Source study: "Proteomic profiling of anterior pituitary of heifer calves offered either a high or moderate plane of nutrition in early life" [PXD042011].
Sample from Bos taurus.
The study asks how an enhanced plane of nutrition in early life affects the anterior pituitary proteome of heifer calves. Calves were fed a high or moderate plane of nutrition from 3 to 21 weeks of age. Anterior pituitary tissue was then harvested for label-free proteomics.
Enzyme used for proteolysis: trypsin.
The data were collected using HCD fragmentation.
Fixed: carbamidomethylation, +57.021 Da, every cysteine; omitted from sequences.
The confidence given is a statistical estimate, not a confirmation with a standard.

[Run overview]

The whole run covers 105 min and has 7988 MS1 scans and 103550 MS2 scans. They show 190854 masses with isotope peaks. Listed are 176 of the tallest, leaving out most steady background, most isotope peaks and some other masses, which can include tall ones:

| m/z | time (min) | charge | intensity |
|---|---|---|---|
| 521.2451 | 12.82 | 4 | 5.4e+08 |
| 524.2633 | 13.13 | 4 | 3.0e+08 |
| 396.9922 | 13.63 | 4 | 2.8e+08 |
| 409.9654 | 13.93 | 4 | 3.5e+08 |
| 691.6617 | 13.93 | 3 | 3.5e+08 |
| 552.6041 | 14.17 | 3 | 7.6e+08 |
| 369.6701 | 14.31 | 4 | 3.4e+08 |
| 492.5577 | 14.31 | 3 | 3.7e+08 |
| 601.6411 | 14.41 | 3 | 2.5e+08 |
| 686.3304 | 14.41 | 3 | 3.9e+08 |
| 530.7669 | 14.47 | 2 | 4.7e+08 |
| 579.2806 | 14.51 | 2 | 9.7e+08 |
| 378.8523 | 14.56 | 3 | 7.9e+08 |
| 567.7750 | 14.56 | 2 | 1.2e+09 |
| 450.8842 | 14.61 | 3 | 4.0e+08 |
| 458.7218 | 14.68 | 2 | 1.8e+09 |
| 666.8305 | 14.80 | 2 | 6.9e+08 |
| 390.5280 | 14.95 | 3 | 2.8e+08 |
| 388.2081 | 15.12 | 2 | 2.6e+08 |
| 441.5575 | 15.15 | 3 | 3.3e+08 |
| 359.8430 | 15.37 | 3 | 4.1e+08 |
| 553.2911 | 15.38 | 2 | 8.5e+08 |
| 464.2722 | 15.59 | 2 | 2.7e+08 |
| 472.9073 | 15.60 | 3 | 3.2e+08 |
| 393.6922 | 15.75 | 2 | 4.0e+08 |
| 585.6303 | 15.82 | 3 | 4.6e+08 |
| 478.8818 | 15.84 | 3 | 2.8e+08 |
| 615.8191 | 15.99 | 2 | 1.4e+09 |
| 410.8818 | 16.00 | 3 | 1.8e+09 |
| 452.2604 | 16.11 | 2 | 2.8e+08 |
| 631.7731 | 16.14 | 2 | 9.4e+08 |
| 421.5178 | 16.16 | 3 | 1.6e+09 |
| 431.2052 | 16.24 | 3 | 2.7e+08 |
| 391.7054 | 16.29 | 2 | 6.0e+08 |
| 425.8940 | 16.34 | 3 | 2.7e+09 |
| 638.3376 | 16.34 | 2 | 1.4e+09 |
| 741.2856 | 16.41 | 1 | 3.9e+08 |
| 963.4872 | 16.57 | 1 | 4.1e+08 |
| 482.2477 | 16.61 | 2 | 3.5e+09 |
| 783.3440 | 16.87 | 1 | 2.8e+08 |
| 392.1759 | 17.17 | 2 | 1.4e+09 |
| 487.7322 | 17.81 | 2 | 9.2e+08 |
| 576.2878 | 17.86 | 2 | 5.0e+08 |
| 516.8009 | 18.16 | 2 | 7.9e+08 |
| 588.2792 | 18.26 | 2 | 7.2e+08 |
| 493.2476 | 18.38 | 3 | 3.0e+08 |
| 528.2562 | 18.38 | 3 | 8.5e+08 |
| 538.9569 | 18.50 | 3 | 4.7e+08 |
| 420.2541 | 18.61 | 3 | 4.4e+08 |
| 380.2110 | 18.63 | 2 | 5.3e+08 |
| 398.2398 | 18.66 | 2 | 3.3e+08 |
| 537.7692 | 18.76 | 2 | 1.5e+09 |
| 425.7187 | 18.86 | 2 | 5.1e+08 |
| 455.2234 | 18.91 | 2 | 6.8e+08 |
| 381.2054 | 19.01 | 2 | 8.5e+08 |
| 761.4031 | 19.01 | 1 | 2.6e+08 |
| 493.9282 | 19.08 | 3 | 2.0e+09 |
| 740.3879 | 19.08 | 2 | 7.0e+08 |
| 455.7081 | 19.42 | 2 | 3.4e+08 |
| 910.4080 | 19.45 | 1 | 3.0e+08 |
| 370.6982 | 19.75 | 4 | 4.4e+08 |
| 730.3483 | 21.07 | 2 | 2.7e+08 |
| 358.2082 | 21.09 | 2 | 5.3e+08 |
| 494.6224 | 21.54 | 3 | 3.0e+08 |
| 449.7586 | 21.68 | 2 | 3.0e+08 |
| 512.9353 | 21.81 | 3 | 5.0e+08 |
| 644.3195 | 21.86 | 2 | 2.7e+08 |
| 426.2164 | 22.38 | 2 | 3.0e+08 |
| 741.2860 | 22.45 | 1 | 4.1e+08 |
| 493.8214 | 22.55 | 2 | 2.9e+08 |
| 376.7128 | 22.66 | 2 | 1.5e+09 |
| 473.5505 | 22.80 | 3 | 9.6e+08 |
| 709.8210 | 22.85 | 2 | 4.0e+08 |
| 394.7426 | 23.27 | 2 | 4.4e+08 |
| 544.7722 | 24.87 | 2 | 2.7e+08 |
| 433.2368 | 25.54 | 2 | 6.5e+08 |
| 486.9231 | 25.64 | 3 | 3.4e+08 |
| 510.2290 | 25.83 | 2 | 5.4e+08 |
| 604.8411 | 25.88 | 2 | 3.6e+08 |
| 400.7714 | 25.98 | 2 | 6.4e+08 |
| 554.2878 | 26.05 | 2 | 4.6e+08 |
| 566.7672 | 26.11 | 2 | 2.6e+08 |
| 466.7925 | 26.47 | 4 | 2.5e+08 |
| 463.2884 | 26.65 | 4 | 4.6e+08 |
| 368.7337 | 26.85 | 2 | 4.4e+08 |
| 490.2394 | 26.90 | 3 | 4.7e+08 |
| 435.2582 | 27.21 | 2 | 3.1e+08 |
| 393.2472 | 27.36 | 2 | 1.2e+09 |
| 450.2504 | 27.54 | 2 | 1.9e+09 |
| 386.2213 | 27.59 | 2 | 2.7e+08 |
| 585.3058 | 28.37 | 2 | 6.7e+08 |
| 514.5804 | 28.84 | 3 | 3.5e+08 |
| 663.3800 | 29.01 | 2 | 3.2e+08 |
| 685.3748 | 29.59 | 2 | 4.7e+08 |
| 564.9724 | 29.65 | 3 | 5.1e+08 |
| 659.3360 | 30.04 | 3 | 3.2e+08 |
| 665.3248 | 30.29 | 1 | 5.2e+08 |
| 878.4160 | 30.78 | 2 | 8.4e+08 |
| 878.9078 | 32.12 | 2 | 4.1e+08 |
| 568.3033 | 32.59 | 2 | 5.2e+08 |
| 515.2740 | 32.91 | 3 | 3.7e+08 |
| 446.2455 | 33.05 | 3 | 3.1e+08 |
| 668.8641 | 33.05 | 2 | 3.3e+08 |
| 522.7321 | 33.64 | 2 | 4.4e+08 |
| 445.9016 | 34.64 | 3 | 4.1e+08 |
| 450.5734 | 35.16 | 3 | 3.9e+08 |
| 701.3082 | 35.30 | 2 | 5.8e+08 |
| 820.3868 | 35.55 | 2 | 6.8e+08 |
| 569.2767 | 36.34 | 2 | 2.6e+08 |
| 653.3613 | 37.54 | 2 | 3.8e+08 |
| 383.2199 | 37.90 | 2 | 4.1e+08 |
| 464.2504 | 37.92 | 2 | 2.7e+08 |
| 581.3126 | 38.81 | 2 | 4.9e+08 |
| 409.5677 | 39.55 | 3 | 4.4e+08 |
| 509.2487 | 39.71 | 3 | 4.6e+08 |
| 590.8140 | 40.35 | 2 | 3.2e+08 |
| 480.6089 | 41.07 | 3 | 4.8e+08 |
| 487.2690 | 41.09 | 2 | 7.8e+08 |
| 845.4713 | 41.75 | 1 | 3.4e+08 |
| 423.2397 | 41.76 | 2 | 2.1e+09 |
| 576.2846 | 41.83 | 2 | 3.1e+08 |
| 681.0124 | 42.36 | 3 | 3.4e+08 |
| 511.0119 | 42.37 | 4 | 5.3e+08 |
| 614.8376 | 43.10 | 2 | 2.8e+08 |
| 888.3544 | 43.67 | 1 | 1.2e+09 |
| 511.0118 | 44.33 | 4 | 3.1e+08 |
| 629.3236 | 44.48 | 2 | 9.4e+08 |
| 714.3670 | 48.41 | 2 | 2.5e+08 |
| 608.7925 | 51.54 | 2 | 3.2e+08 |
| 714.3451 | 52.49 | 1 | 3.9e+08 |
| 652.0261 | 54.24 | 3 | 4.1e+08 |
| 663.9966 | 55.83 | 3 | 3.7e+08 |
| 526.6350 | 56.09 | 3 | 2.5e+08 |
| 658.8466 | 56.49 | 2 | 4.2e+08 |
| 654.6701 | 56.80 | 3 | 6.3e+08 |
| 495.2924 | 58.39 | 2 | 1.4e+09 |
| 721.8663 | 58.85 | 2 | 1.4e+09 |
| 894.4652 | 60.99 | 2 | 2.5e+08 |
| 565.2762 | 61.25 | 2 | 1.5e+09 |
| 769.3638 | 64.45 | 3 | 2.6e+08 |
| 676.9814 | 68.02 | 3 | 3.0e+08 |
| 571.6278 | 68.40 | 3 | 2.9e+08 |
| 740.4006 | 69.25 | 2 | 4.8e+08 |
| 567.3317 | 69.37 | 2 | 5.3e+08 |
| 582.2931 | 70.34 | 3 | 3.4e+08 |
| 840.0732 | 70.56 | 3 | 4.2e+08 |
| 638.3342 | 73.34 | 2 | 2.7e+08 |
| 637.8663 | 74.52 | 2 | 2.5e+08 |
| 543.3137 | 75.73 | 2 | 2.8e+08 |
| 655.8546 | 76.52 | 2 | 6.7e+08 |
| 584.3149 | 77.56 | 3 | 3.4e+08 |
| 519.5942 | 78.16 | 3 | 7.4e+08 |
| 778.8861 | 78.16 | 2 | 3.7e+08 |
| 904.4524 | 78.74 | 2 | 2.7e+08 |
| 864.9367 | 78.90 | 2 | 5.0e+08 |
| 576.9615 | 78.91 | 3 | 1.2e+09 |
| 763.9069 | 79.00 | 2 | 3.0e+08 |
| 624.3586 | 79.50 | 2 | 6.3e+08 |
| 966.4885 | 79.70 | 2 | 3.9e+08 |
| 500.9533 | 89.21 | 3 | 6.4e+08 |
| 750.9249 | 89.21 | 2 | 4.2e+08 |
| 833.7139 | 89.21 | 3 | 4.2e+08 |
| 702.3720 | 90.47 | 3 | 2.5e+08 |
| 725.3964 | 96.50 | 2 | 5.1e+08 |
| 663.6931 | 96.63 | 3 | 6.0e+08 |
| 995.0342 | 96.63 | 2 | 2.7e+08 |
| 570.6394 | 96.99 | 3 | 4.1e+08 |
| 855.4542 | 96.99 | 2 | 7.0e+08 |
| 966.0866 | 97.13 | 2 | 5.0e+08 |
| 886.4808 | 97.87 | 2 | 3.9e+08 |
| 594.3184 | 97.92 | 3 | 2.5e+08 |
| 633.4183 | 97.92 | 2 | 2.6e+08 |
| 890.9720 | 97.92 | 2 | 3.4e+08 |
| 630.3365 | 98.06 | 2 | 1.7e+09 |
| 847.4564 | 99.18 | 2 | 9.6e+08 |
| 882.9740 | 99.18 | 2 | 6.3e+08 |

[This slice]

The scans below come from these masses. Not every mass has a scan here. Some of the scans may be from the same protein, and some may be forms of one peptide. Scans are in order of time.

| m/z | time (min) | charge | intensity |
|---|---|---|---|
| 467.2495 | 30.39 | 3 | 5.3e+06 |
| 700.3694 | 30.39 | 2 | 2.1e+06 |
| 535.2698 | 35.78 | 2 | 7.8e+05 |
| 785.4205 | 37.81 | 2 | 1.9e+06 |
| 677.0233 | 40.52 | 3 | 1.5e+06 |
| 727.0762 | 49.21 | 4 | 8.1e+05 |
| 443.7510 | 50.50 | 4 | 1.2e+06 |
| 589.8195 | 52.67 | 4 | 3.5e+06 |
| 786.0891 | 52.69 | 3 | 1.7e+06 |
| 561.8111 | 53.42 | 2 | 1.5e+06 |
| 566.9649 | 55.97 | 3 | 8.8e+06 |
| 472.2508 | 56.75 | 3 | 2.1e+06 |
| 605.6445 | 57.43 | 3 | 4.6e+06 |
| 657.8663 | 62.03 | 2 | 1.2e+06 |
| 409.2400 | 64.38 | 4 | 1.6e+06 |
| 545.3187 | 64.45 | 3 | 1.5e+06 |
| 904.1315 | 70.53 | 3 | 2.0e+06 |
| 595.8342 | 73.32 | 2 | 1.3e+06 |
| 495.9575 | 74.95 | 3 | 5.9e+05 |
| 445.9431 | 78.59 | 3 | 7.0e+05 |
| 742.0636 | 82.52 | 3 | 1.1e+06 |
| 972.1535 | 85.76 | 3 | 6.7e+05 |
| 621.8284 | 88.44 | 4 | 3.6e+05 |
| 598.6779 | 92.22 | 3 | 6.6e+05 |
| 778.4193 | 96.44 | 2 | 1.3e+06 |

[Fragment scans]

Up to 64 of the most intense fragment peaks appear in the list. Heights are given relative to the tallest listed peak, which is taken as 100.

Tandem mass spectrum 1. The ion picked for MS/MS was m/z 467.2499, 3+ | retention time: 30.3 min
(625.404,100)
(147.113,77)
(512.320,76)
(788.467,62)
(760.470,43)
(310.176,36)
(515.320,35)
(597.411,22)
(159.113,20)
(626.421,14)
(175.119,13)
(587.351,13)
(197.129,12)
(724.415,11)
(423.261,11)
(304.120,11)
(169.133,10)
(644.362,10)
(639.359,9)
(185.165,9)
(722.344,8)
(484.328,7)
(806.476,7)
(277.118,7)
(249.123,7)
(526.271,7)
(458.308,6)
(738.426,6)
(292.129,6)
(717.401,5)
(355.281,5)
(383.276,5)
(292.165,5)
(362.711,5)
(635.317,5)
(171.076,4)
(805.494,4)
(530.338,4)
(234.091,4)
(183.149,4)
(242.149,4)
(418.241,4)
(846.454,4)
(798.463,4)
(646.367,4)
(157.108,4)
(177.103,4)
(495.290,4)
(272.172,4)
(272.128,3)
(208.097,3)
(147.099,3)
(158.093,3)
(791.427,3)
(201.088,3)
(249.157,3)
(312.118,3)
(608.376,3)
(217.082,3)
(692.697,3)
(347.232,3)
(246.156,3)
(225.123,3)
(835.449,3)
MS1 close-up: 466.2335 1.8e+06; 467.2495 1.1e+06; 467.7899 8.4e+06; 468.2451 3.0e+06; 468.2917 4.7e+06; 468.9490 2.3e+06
Peptide call: LQEAAYHELVAR, fairly high
From: Rho GTPase-activating protein 36 (ARHGAP36, A7MB27)
What each peak is:
m/z 157.108: y1-H2O
m/z 158.093: y1-NH3
m/z 175.119: y1
m/z 225.123: b2-NH3
m/z 242.149: b2
m/z 246.156: y2
m/z 362.711: y6++
m/z 458.308: y4
m/z 587.351: y5
m/z 635.317: y11-NH3++
m/z 724.415: y6

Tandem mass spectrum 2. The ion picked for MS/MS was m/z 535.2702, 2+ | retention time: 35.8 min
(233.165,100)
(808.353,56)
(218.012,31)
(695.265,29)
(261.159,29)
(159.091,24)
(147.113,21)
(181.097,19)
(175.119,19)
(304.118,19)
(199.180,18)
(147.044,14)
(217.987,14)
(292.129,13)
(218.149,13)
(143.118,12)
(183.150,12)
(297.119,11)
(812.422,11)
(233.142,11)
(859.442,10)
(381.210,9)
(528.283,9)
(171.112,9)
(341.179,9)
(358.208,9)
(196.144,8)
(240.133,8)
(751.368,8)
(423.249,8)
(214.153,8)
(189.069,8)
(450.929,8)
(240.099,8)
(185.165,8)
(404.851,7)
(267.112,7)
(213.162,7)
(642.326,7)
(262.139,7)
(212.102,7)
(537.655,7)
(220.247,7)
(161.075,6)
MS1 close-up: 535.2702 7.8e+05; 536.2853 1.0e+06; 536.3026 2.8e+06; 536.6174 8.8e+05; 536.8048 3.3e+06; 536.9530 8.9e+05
Peptide call: EQGLNFYAK, fairly high
From: Opioid growth factor receptor like 1 (OGFRL1, F1N3J9)
What each peak is:
m/z 147.113: y1
m/z 218.149: y2
m/z 240.099: b2-H2O
m/z 297.119: b3-H2O
m/z 381.210: y3
m/z 528.283: y4
m/z 642.326: y5
m/z 812.422: y7

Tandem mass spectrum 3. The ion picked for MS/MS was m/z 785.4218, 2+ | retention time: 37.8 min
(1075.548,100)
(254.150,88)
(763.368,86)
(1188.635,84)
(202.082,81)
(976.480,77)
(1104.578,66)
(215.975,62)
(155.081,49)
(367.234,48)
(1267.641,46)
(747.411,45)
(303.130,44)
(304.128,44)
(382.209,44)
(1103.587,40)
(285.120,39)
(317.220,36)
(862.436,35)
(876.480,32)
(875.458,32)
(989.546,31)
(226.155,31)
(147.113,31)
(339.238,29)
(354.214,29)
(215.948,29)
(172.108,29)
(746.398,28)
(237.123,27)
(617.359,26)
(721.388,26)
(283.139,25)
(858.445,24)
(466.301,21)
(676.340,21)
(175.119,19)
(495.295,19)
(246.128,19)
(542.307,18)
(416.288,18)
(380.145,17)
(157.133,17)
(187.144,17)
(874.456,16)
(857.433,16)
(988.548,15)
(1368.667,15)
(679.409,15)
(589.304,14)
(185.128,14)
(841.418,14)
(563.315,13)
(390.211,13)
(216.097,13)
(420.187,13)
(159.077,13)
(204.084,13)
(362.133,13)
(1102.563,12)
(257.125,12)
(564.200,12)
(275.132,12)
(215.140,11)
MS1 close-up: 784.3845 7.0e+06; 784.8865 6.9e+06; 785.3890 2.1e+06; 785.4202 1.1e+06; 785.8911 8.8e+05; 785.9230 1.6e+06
Peptide call: GAPGVIVNVSSQASQR, high
From: L-xylulose reductase (DCXR, Q1JP75)
What each peak is:
m/z 175.119: y1
m/z 254.150: PGV internal
m/z 283.139: b4
m/z 285.120: SSQ-H2O internal
m/z 303.130: SSQ internal
m/z 354.214: a5
m/z 367.234: PGVI internal
m/z 382.209: b5
m/z 390.211: y3
m/z 466.301: PGVIV internal
m/z 495.295: b6
m/z 589.304: y5
m/z 676.340: y6
m/z 721.388: y14++
m/z 763.368: y7
m/z 862.436: y8
m/z 976.480: y9
m/z 1075.548: y10
m/z 1188.635: y11

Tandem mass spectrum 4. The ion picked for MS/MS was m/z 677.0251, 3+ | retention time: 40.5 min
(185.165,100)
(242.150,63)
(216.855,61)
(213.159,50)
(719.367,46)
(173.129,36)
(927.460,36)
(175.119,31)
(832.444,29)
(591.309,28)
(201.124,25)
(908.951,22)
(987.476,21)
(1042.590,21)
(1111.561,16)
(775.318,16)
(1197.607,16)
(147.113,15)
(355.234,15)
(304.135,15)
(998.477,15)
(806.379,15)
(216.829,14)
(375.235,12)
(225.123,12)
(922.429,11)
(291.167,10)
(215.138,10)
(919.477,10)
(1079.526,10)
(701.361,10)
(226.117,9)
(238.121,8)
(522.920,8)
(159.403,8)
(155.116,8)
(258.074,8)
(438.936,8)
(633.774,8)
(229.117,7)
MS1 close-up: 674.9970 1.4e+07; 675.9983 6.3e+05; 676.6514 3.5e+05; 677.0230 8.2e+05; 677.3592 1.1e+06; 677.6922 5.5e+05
Peptide call: VLATEDRSDPLIQTDTVR, fairly high
From: small monomeric GTPase (RAB9A, Q08DW1)
What each peak is:
m/z 173.129: TV-CO internal
m/z 175.119: y1
m/z 185.165: a2
m/z 201.124: TV internal
m/z 213.159: b2
m/z 242.150: IQ internal
m/z 355.234: LIQ internal
m/z 375.235: y3
m/z 591.309: y5
m/z 701.361: y6-H2O
m/z 719.367: y6
m/z 832.444: y7
m/z 908.951: y16++
m/z 987.476: b9
m/z 1042.590: y9
m/z 1197.607: b11

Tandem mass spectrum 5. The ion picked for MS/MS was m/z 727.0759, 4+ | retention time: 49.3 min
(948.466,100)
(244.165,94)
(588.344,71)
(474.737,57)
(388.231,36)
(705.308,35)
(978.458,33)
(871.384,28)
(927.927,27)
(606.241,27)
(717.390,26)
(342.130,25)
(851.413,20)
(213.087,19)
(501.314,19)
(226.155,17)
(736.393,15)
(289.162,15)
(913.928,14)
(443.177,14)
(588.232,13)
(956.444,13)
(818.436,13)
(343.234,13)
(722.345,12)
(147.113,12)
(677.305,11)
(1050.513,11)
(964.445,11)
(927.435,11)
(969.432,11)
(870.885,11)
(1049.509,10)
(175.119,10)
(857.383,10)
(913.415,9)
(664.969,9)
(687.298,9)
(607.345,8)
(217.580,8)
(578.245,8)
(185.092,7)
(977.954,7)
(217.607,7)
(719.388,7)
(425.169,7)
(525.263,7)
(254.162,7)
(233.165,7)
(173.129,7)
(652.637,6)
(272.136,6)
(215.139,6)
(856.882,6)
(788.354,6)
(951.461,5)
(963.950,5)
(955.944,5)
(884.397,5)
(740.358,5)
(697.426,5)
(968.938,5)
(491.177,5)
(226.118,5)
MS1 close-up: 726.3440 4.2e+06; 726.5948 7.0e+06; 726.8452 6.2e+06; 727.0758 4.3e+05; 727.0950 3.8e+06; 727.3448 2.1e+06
Peptide call: LFDYCDVPQCESSFDCGKPKVEPK, low
From: a variant or close relative of Plasminogen (PLG, P06868), if the peptide is right
What each peak is:
m/z 147.113: y1
m/z 226.155: y2-H2O
m/z 233.165: a2
m/z 244.165: y2
m/z 664.969: y17+++
m/z 697.426: y6
m/z 884.397: y15++

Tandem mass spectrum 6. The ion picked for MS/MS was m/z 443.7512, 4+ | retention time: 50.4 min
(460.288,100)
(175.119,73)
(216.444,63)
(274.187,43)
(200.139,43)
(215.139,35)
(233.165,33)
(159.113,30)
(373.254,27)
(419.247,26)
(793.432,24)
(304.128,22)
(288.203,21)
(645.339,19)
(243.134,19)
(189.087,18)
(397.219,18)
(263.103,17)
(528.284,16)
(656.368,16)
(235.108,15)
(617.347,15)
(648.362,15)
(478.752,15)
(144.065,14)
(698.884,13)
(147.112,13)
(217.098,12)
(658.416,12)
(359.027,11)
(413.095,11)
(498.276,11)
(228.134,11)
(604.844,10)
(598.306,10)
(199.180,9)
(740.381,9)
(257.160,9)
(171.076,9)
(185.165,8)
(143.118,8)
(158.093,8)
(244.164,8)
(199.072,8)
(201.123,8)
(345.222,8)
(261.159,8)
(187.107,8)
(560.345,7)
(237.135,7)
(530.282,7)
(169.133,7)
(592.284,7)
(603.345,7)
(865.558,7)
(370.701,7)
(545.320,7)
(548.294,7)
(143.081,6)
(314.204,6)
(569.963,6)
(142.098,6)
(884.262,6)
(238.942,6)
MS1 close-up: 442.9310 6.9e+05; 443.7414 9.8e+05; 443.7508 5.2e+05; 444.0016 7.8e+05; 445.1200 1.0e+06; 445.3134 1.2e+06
Peptide call: TRLGIDHYVASVSVVR, high
From: Rho GTPase-activating protein 36 (ARHGAP36, A7MB27)
What each peak is:
m/z 158.093: y1-NH3
m/z 175.119: y1
m/z 257.160: y2-NH3
m/z 274.187: y2
m/z 373.254: y3
m/z 397.219: b7++
m/z 460.288: y4
m/z 478.752: b8++
m/z 528.284: b9++
m/z 598.306: b11-H2O++
m/z 656.368: b6
m/z 793.432: b7

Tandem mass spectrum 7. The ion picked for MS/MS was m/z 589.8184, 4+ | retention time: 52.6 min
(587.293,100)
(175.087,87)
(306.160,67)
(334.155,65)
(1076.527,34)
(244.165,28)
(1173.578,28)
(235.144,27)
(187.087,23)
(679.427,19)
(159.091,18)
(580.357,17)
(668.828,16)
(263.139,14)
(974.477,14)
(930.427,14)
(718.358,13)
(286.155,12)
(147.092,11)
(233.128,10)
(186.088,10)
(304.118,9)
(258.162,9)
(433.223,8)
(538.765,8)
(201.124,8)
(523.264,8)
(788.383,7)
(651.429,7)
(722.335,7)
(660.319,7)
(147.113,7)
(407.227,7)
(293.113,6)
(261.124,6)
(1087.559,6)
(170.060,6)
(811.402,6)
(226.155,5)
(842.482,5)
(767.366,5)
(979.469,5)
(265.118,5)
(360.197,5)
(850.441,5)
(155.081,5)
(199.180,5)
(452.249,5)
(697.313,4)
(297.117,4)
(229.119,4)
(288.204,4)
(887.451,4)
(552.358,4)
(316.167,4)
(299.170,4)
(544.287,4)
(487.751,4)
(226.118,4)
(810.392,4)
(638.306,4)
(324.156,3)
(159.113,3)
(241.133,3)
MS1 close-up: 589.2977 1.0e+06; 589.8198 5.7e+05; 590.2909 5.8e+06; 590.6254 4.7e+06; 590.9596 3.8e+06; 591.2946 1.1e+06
Peptide call: GLRPGVVYEGQLISVQHYGQR, fairly high
From: Fibronectin (FN1, P07589)
What each peak is:
m/z 286.155: y2-NH3
m/z 360.197: y3
m/z 487.751: y8++
m/z 523.264: y4
m/z 544.287: y9++
m/z 580.357: b6
m/z 651.429: a7
m/z 660.319: y5
m/z 679.427: b7
m/z 788.383: y6
m/z 842.482: b8
m/z 887.451: y7
m/z 974.477: y8
m/z 1087.559: y9
Another precursor seems to contribute: FWVYPPEKGEEYPK [z=3] - y1 147.113, y2 244.165, b2 334.155, y3 407.227, b3 433.223, y6 722.335, y8 979.469, y9 1076.527, y10 1173.578

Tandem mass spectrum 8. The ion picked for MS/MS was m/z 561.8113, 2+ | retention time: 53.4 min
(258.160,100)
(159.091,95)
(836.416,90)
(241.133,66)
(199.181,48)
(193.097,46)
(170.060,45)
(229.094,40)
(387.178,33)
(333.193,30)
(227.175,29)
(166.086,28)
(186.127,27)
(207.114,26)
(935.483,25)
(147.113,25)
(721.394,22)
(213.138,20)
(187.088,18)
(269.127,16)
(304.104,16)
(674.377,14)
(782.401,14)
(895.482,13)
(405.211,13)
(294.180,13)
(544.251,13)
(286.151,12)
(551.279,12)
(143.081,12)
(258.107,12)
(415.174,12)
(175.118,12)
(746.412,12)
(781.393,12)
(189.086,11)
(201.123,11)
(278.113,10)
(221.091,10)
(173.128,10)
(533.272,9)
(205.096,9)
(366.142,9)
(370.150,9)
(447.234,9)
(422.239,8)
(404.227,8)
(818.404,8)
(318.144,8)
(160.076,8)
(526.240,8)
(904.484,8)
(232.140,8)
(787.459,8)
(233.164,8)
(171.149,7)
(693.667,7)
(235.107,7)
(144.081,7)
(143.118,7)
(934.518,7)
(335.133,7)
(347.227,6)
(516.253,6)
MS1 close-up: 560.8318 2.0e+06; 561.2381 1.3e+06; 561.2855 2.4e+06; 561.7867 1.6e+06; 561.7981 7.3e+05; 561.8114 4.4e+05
Peptide call: STFINNVLSK, fairly high
From: AT-hook containing transcription factor 1 (AHCTF1, A0ABI0NZI5)
What each peak is:
m/z 147.113: y1
m/z 189.086: b2
m/z 318.144: b3-H2O
m/z 347.227: y3
m/z 674.377: y6
m/z 787.459: y7
m/z 934.518: y8

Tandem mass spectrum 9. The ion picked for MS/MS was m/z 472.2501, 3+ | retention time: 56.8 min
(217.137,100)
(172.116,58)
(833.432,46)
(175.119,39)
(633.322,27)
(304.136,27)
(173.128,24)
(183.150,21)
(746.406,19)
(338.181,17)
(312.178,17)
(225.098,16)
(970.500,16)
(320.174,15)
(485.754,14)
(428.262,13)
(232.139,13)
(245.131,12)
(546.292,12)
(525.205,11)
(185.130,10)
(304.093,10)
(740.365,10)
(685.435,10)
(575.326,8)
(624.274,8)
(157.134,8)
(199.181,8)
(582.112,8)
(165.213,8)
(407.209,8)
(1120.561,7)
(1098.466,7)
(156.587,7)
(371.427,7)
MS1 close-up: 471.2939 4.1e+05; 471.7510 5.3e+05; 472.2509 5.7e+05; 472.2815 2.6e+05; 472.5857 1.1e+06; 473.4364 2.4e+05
Peptide call: MISIHSLSELER, high
From: Rho GTPase-activating protein 36 (ARHGAP36, A7MB27)
What each peak is:
m/z 175.119: y1
m/z 217.137: a2
m/z 225.098: HS internal
m/z 245.131: b2
m/z 320.174: SIH-H2O internal
m/z 338.181: SIH internal
m/z 485.754: y8++
m/z 546.292: y4
m/z 633.322: y5
m/z 746.406: y6
m/z 833.432: y7
m/z 970.500: y8

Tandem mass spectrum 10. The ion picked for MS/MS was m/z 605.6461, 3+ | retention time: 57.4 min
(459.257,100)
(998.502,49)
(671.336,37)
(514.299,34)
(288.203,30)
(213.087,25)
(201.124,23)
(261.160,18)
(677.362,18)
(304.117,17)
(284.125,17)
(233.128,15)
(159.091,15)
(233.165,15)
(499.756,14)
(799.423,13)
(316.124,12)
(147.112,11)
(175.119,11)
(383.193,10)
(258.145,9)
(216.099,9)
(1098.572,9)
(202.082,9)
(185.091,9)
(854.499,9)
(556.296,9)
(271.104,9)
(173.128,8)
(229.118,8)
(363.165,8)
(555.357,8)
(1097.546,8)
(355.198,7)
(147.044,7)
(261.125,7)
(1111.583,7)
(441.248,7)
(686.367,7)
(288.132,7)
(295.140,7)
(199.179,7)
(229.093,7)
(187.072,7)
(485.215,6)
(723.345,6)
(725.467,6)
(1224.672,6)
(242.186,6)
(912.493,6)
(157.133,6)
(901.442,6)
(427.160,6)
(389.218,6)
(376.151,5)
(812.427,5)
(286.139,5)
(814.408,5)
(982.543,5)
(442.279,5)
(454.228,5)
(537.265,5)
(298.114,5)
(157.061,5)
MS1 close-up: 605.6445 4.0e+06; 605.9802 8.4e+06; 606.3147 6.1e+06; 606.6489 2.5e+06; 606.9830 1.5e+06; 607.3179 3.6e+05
Peptide call: GGNSQFLLPSHYPEIR, high
From: sn-1-specific diacylglycerol lipase ABHD11 (ABHD11, Q3SZ73)
What each peak is:
m/z 175.119: y1
m/z 229.093: b3
m/z 288.132: a4
m/z 288.203: y2
m/z 298.114: b4-H2O
m/z 316.124: b4
m/z 363.165: SQF internal
m/z 389.218: QFL internal
m/z 427.160: b5-NH3
m/z 485.215: PSHY internal
m/z 499.756: y8++
m/z 514.299: y4
m/z 556.296: y9++
m/z 677.362: y5
m/z 686.367: y11++
m/z 799.423: b8-H2O
m/z 814.408: y6
m/z 901.442: y7
m/z 998.502: y8
m/z 1111.583: y9
m/z 1224.672: y10

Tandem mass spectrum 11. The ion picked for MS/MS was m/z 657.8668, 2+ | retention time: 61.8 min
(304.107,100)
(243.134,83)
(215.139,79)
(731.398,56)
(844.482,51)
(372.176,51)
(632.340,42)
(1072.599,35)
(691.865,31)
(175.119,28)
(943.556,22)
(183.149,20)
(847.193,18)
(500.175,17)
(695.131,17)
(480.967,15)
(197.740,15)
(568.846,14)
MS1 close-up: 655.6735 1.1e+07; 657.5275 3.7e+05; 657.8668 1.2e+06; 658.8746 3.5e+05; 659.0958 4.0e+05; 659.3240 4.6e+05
Peptide call: LEEVLVNELTR, high
From: Rho GTPase-activating protein 36 (ARHGAP36, A7MB27)
What each peak is:
m/z 175.119: y1
m/z 215.139: a2
m/z 243.134: b2
m/z 372.176: b3
m/z 632.340: y5
m/z 731.398: y6
m/z 844.482: y7
m/z 943.556: y8
m/z 1072.599: y9

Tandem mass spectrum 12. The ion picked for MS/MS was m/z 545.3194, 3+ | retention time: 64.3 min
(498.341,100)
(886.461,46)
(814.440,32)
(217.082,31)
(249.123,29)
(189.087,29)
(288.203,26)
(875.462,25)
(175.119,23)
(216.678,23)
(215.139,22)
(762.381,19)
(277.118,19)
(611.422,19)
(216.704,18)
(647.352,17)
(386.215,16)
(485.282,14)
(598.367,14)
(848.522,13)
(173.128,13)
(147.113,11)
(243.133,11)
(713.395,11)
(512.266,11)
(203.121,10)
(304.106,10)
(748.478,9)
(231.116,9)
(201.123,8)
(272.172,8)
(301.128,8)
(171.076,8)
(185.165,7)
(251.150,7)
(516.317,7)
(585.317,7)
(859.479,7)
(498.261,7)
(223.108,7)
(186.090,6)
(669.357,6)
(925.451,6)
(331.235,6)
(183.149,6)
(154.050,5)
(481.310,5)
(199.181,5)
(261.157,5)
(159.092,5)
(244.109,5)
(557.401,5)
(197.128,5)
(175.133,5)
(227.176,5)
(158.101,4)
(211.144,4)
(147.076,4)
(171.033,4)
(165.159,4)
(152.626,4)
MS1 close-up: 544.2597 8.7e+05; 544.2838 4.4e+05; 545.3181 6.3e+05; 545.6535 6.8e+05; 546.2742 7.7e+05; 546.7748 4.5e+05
Peptide call: SLRDLTAEHLPLLR, fairly high
From: m7GpppX diphosphatase (DCPS, Q8MJJ7)
What each peak is:
m/z 173.128: a2
m/z 175.119: y1
m/z 201.123: b2
m/z 288.203: y2
m/z 481.310: y4-NH3
m/z 498.341: y4
m/z 512.266: b9++
m/z 611.422: y5
m/z 669.357: b6-NH3
m/z 748.478: y6
m/z 886.461: b8
Another precursor seems to contribute: SELDMLDIR [z=2] - b2 217.082, y4 516.317, y5 647.352, y6 762.381, y7 875.462

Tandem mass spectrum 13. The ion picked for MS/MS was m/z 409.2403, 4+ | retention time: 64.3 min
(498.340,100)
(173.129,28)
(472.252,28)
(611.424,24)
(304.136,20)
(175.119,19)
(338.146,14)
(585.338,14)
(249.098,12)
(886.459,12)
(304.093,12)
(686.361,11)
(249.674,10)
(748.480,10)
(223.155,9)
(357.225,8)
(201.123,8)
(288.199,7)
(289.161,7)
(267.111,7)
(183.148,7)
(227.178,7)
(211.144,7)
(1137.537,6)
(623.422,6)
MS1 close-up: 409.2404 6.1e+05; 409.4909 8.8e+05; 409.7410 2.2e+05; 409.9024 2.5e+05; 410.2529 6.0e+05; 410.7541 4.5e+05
Same neutral mass as scan 12, in a different charge state and at about the same time. Recurring here: that scan's b2, b8, y1, y2, y4, y5 and y6.
Peptide call: SLRDLTAEHLPLLR, high
From: m7GpppX diphosphatase (DCPS, Q8MJJ7)
What each peak is:
m/z 173.129: a2
m/z 175.119: y1
m/z 183.148: LP-CO internal
m/z 201.123: b2
m/z 211.144: LP internal
m/z 249.098: EH-H2O internal
m/z 249.674: y4++
m/z 267.111: EH internal
m/z 288.199: y2
m/z 338.146: AEH internal
m/z 357.225: b3
m/z 472.252: b4
m/z 498.340: y4
m/z 585.338: b5
m/z 611.424: y5
m/z 748.480: y6
m/z 886.459: b8

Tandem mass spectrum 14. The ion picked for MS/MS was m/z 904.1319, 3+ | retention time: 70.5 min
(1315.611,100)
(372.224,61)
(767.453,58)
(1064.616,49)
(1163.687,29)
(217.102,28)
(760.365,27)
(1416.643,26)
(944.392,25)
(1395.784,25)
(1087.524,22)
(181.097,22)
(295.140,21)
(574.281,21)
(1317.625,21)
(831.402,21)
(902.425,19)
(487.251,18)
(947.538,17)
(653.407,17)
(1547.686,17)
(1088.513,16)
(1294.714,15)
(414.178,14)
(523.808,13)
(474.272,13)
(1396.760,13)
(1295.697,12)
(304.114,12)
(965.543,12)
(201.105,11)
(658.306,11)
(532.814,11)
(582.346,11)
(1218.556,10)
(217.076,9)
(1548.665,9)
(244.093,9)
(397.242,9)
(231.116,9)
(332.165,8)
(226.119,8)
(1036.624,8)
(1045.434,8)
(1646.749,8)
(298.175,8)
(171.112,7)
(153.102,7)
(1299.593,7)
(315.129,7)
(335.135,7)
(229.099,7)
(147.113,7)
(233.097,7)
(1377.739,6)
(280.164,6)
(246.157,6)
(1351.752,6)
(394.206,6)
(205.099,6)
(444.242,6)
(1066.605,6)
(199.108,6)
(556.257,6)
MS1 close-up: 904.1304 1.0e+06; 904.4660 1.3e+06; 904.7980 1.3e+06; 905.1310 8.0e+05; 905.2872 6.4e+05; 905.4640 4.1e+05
Peptide call: IRVNAVNPTVVMTPMGQAAWSDPQK, high
From: L-xylulose reductase (DCXR, Q1JP75)
What each peak is:
m/z 147.113: y1
m/z 171.112: AV internal
m/z 181.097: PT-H2O internal
m/z 199.108: PT internal
m/z 201.105: PM-CO internal
m/z 205.099: MT-CO internal
m/z 226.119: PQ internal
m/z 229.099: PM internal
m/z 231.116: VM internal
m/z 233.097: MT internal
m/z 280.164: PTV-H2O internal
m/z 298.175: PTV internal
m/z 332.165: VMT internal
m/z 372.224: y3
m/z 397.242: PTVV internal
m/z 414.178: PMGQ internal
m/z 474.272: b9-H2O++
m/z 487.251: y4
m/z 523.808: b10-H2O++
m/z 532.814: b10++
m/z 556.257: PMGQAA internal
m/z 574.281: y5
m/z 582.346: b11++
m/z 653.407: b6
m/z 658.306: y12++
m/z 760.365: y6
m/z 767.453: b7
m/z 831.402: y7
m/z 902.425: y8
m/z 947.538: b9-H2O
m/z 965.543: b9
m/z 1036.624: a10
m/z 1064.616: b10
m/z 1087.524: y10
m/z 1163.687: b11
m/z 1218.556: y11
m/z 1294.714: b12
m/z 1315.611: y12
m/z 1395.784: b13
m/z 1416.643: y13
m/z 1547.686: y14
m/z 1646.749: y15

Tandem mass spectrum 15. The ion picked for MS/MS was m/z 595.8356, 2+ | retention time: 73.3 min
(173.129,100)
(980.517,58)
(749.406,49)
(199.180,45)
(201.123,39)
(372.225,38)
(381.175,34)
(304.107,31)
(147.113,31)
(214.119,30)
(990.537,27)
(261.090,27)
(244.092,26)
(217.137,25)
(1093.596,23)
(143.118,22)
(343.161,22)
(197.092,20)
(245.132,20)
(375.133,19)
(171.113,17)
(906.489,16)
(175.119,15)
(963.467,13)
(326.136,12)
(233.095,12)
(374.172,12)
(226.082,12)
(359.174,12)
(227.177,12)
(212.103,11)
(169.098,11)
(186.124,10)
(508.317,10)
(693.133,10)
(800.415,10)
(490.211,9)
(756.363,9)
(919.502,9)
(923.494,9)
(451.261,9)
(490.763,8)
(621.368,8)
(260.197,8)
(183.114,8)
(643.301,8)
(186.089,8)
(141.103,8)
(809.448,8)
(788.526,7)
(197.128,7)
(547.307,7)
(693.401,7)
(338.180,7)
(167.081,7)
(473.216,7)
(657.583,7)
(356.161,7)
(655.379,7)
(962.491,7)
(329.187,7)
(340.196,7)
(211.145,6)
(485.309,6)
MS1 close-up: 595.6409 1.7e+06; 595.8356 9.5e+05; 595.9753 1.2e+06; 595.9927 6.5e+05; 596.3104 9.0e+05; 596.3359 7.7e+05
Peptide call: TVAGIPNFMLK, high
From: Focadhesin (FOCAD, A0A3Q1MN26)
What each peak is:
m/z 147.113: y1
m/z 173.129: a2
m/z 183.114: b2-H2O
m/z 201.123: b2
m/z 260.197: y2
m/z 329.187: b4
m/z 359.174: PNF internal
m/z 490.211: PNFM internal
m/z 749.406: y6
m/z 800.415: b8
m/z 919.502: y8
m/z 990.537: y9

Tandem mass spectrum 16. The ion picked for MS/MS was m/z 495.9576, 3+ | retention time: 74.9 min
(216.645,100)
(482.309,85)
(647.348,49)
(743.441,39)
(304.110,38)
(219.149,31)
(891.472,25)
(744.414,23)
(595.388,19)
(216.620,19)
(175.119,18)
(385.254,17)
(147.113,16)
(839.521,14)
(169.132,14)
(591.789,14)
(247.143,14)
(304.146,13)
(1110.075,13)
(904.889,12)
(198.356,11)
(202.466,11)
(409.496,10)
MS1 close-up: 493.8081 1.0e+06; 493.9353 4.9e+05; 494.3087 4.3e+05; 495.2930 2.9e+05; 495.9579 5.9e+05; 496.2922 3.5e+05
Peptide call: RVLYDPFLPPLR, high
From: Carbonic anhydrase-related protein 11 (CA11, Q866X7)
What each peak is:
m/z 175.119: y1
m/z 385.254: y3
m/z 482.309: y4
m/z 595.388: y5
m/z 647.348: b5
m/z 744.414: b6
m/z 839.521: y7
m/z 891.472: b7

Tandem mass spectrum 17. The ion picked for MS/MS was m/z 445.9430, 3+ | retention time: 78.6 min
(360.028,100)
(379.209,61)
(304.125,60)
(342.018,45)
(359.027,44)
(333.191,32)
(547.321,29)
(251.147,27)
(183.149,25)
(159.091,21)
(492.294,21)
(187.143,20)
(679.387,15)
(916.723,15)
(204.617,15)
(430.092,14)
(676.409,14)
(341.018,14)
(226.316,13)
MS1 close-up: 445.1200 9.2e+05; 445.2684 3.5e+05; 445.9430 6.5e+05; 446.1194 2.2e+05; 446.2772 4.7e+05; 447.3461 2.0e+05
Peptide call: LHQLLALTLWK, high
From: Golgi to ER traffic protein 4 homolog (GET4, Q0P5I8)
What each peak is:
m/z 159.091: immonium W
m/z 251.147: b2
m/z 333.191: y2
m/z 379.209: b3
m/z 492.294: b4
m/z 547.321: y4
m/z 676.409: b6

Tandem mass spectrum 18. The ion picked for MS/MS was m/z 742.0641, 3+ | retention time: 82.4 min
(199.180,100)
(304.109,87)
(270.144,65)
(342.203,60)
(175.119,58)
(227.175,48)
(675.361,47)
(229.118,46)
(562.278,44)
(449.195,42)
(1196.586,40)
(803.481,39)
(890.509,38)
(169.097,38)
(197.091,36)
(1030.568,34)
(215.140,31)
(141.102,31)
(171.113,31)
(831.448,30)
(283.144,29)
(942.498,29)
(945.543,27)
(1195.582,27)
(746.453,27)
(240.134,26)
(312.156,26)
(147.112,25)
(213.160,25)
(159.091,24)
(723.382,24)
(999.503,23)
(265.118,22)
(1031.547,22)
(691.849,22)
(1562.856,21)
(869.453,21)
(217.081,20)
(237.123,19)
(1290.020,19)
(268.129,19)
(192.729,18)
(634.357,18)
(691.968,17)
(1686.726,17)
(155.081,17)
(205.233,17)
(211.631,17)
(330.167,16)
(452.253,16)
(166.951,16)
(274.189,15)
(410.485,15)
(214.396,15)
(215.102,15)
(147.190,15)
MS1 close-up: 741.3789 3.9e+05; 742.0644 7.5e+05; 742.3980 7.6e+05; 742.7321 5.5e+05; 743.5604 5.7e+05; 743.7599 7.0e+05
Peptide call: ILDFPARQETYSGPTLFLR, fairly high
From: sn-1-specific diacylglycerol lipase ABHD11 (ABHD11, Q3SZ73)
What each peak is:
m/z 175.119: y1
m/z 199.180: a2
m/z 227.175: b2
m/z 342.203: b3
m/z 746.453: y6
m/z 803.481: y7
m/z 890.509: y8
m/z 999.503: y17++

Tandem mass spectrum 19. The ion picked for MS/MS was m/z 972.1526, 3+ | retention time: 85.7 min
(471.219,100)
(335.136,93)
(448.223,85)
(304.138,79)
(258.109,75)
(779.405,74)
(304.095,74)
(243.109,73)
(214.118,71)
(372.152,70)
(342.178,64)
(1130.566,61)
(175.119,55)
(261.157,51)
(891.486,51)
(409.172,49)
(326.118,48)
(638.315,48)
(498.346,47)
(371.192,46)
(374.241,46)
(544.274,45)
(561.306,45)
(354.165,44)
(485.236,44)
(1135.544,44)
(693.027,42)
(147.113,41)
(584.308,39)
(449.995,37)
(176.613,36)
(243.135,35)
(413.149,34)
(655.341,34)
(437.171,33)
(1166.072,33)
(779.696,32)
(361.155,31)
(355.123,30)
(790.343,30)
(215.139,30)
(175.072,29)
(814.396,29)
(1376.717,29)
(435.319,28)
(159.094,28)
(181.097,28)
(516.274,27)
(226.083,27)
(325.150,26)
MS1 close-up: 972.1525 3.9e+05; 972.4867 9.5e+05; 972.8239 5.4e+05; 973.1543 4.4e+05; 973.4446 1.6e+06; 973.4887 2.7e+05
Peptide call: VNQELAGYTGGDVSFLKEDFELQLNK, fairly high
From: Sorting and assembly machinery component 50 homolog (SAMM50, Q2HJ55)
What each peak is:
m/z 147.113: y1
m/z 214.118: b2
m/z 243.135: y4-NH3++
m/z 261.157: y2
m/z 325.150: b3-NH3
m/z 342.178: b3
m/z 371.192: QEL internal
m/z 372.152: NQE internal
m/z 374.241: y3
m/z 471.219: b4
m/z 485.236: NQEL internal
m/z 584.308: b5
m/z 638.315: b6-NH3
m/z 655.341: b6
m/z 891.486: y7
m/z 1130.566: y20++
m/z 1135.544: y9
m/z 1166.072: y21++
m/z 1376.717: y11

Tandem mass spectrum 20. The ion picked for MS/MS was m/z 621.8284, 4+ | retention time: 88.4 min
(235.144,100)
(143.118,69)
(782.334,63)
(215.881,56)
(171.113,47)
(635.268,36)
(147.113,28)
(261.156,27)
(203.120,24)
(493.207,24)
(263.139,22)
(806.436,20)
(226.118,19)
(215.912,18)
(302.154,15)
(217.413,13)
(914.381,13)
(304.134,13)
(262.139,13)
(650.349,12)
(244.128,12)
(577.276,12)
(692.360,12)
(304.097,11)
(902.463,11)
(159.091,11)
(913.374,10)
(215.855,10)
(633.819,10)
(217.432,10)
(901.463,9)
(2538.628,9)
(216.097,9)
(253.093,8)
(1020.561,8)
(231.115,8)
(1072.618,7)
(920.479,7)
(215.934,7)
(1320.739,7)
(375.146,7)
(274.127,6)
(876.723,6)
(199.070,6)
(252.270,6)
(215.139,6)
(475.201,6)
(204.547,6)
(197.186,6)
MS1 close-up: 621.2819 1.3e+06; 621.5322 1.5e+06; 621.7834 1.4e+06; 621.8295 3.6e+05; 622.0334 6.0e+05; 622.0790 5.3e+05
Peptide call: YVTNKFDAQLFHTIGVEFLNK, fairly high
From: small monomeric GTPase (RAB9A, Q08DW1)
What each peak is:
m/z 147.113: y1
m/z 235.144: a2
m/z 244.128: y2-NH3
m/z 261.156: y2
m/z 263.139: b2
m/z 650.349: y5
m/z 806.436: y7
m/z 1020.561: y9

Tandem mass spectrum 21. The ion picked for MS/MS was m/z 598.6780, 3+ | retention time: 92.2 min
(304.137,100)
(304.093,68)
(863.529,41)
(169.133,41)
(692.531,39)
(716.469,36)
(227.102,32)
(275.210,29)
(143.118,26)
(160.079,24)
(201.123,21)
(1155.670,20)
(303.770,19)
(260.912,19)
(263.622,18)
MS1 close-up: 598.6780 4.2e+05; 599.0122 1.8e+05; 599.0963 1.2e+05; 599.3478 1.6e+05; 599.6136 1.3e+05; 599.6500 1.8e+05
Peptide call: MTSTNLALVFGSALLKK, low
From: Rho GTPase-activating protein 36 (ARHGAP36, A7MB27), if the peptide is right
What each peak is:
m/z 275.210: y2
m/z 716.469: y7
m/z 863.529: y8

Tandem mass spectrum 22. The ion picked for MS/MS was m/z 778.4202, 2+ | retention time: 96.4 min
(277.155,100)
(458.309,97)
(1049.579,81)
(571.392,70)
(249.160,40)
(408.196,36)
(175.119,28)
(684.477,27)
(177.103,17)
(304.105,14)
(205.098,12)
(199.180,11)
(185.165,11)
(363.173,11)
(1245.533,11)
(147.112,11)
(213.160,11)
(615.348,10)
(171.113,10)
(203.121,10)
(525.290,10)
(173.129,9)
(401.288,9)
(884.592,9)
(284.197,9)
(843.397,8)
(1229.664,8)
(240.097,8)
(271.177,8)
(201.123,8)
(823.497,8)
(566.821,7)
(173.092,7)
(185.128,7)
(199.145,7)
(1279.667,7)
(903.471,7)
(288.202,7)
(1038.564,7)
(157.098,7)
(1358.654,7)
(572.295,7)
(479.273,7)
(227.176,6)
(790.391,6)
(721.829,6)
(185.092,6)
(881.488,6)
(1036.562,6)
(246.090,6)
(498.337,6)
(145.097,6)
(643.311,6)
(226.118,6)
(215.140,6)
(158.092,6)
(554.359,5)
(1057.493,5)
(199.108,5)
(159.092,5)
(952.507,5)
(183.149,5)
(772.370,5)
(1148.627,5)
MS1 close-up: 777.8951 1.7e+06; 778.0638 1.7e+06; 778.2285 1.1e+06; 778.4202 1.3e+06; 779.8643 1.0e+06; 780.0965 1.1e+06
Peptide call: YLMVPAFQGAFALK, fairly high
From: IGBP1 protein (IGBP1, A7YY24)
What each peak is:
m/z 147.112: y1
m/z 249.160: a2
m/z 277.155: b2
m/z 408.196: b3
m/z 525.290: y10++
m/z 881.488: y8
m/z 952.507: y9
m/z 1049.579: y10
m/z 1148.627: y11
m/z 1279.667: y12

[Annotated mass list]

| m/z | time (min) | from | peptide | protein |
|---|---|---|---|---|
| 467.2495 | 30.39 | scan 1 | LQEAAYHELVAR | ARHGAP36 |
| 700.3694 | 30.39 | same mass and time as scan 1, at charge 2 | LQEAAYHELVAR | ARHGAP36 |
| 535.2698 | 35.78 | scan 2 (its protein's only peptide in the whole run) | EQGLNFYAK | OGFRL1 (rests on one peptide) |
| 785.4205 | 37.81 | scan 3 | GAPGVIVNVSSQASQR | DCXR |
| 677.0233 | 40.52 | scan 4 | VLATEDRSDPLIQTDTVR | RAB9A |
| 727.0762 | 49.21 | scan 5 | LFDYCDVPQCESSFDCGKPKVEPK (uncertain) | a variant or close relative of PLG, if the peptide is right |
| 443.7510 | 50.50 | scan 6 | TRLGIDHYVASVSVVR | ARHGAP36 |
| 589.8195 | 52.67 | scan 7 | GLRPGVVYEGQLISVQHYGQR | FN1 |
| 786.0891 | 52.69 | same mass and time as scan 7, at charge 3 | GLRPGVVYEGQLISVQHYGQR | FN1 |
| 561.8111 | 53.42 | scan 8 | STFINNVLSK | AHCTF1 |
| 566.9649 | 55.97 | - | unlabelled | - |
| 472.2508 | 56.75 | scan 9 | MISIHSLSELER | ARHGAP36 |
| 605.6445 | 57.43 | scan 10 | GGNSQFLLPSHYPEIR | ABHD11 |
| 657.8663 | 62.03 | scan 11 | LEEVLVNELTR | ARHGAP36 |
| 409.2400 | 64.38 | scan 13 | SLRDLTAEHLPLLR | DCPS |
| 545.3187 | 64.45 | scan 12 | SLRDLTAEHLPLLR | DCPS |
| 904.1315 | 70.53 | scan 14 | IRVNAVNPTVVMTPMGQAAWSDPQK | DCXR |
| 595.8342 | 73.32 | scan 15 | TVAGIPNFMLK | FOCAD |
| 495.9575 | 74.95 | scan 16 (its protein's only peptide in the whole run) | RVLYDPFLPPLR | CA11 (rests on one peptide) |
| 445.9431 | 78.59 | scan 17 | LHQLLALTLWK | GET4 |
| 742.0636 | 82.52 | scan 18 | ILDFPARQETYSGPTLFLR | ABHD11 |
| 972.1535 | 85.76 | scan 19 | VNQELAGYTGGDVSFLKEDFELQLNK | SAMM50 |
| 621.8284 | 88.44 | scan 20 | YVTNKFDAQLFHTIGVEFLNK | RAB9A |
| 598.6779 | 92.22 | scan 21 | MTSTNLALVFGSALLKK (uncertain) | ARHGAP36, if the peptide is right |
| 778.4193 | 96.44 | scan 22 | YLMVPAFQGAFALK | IGBP1 |

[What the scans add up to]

- Scans 1, 6, 9 and 11: 4 peptides of Rho GTPase-activating protein 36 (ARHGAP36, A7MB27). These scans cover residues 31-42, 45-56, 99-109 and 384-399 of its 530 residues. Scan 21 may belong here too.
- Scans 3 and 14: 2 peptides of L-xylulose reductase (DCXR, Q1JP75). These scans cover residues 126-141 and 172-196 of its 244 residues.
- Scans 4 and 20: 2 peptides of small monomeric GTPase (RAB9A, Q08DW1). These scans cover residues 27-47 and 172-189 of its 203 residues.
- Scans 10 and 18: 2 peptides of sn-1-specific diacylglycerol lipase ABHD11 (ABHD11, Q3SZ73). These scans cover residues 234-268 of its 303 residues.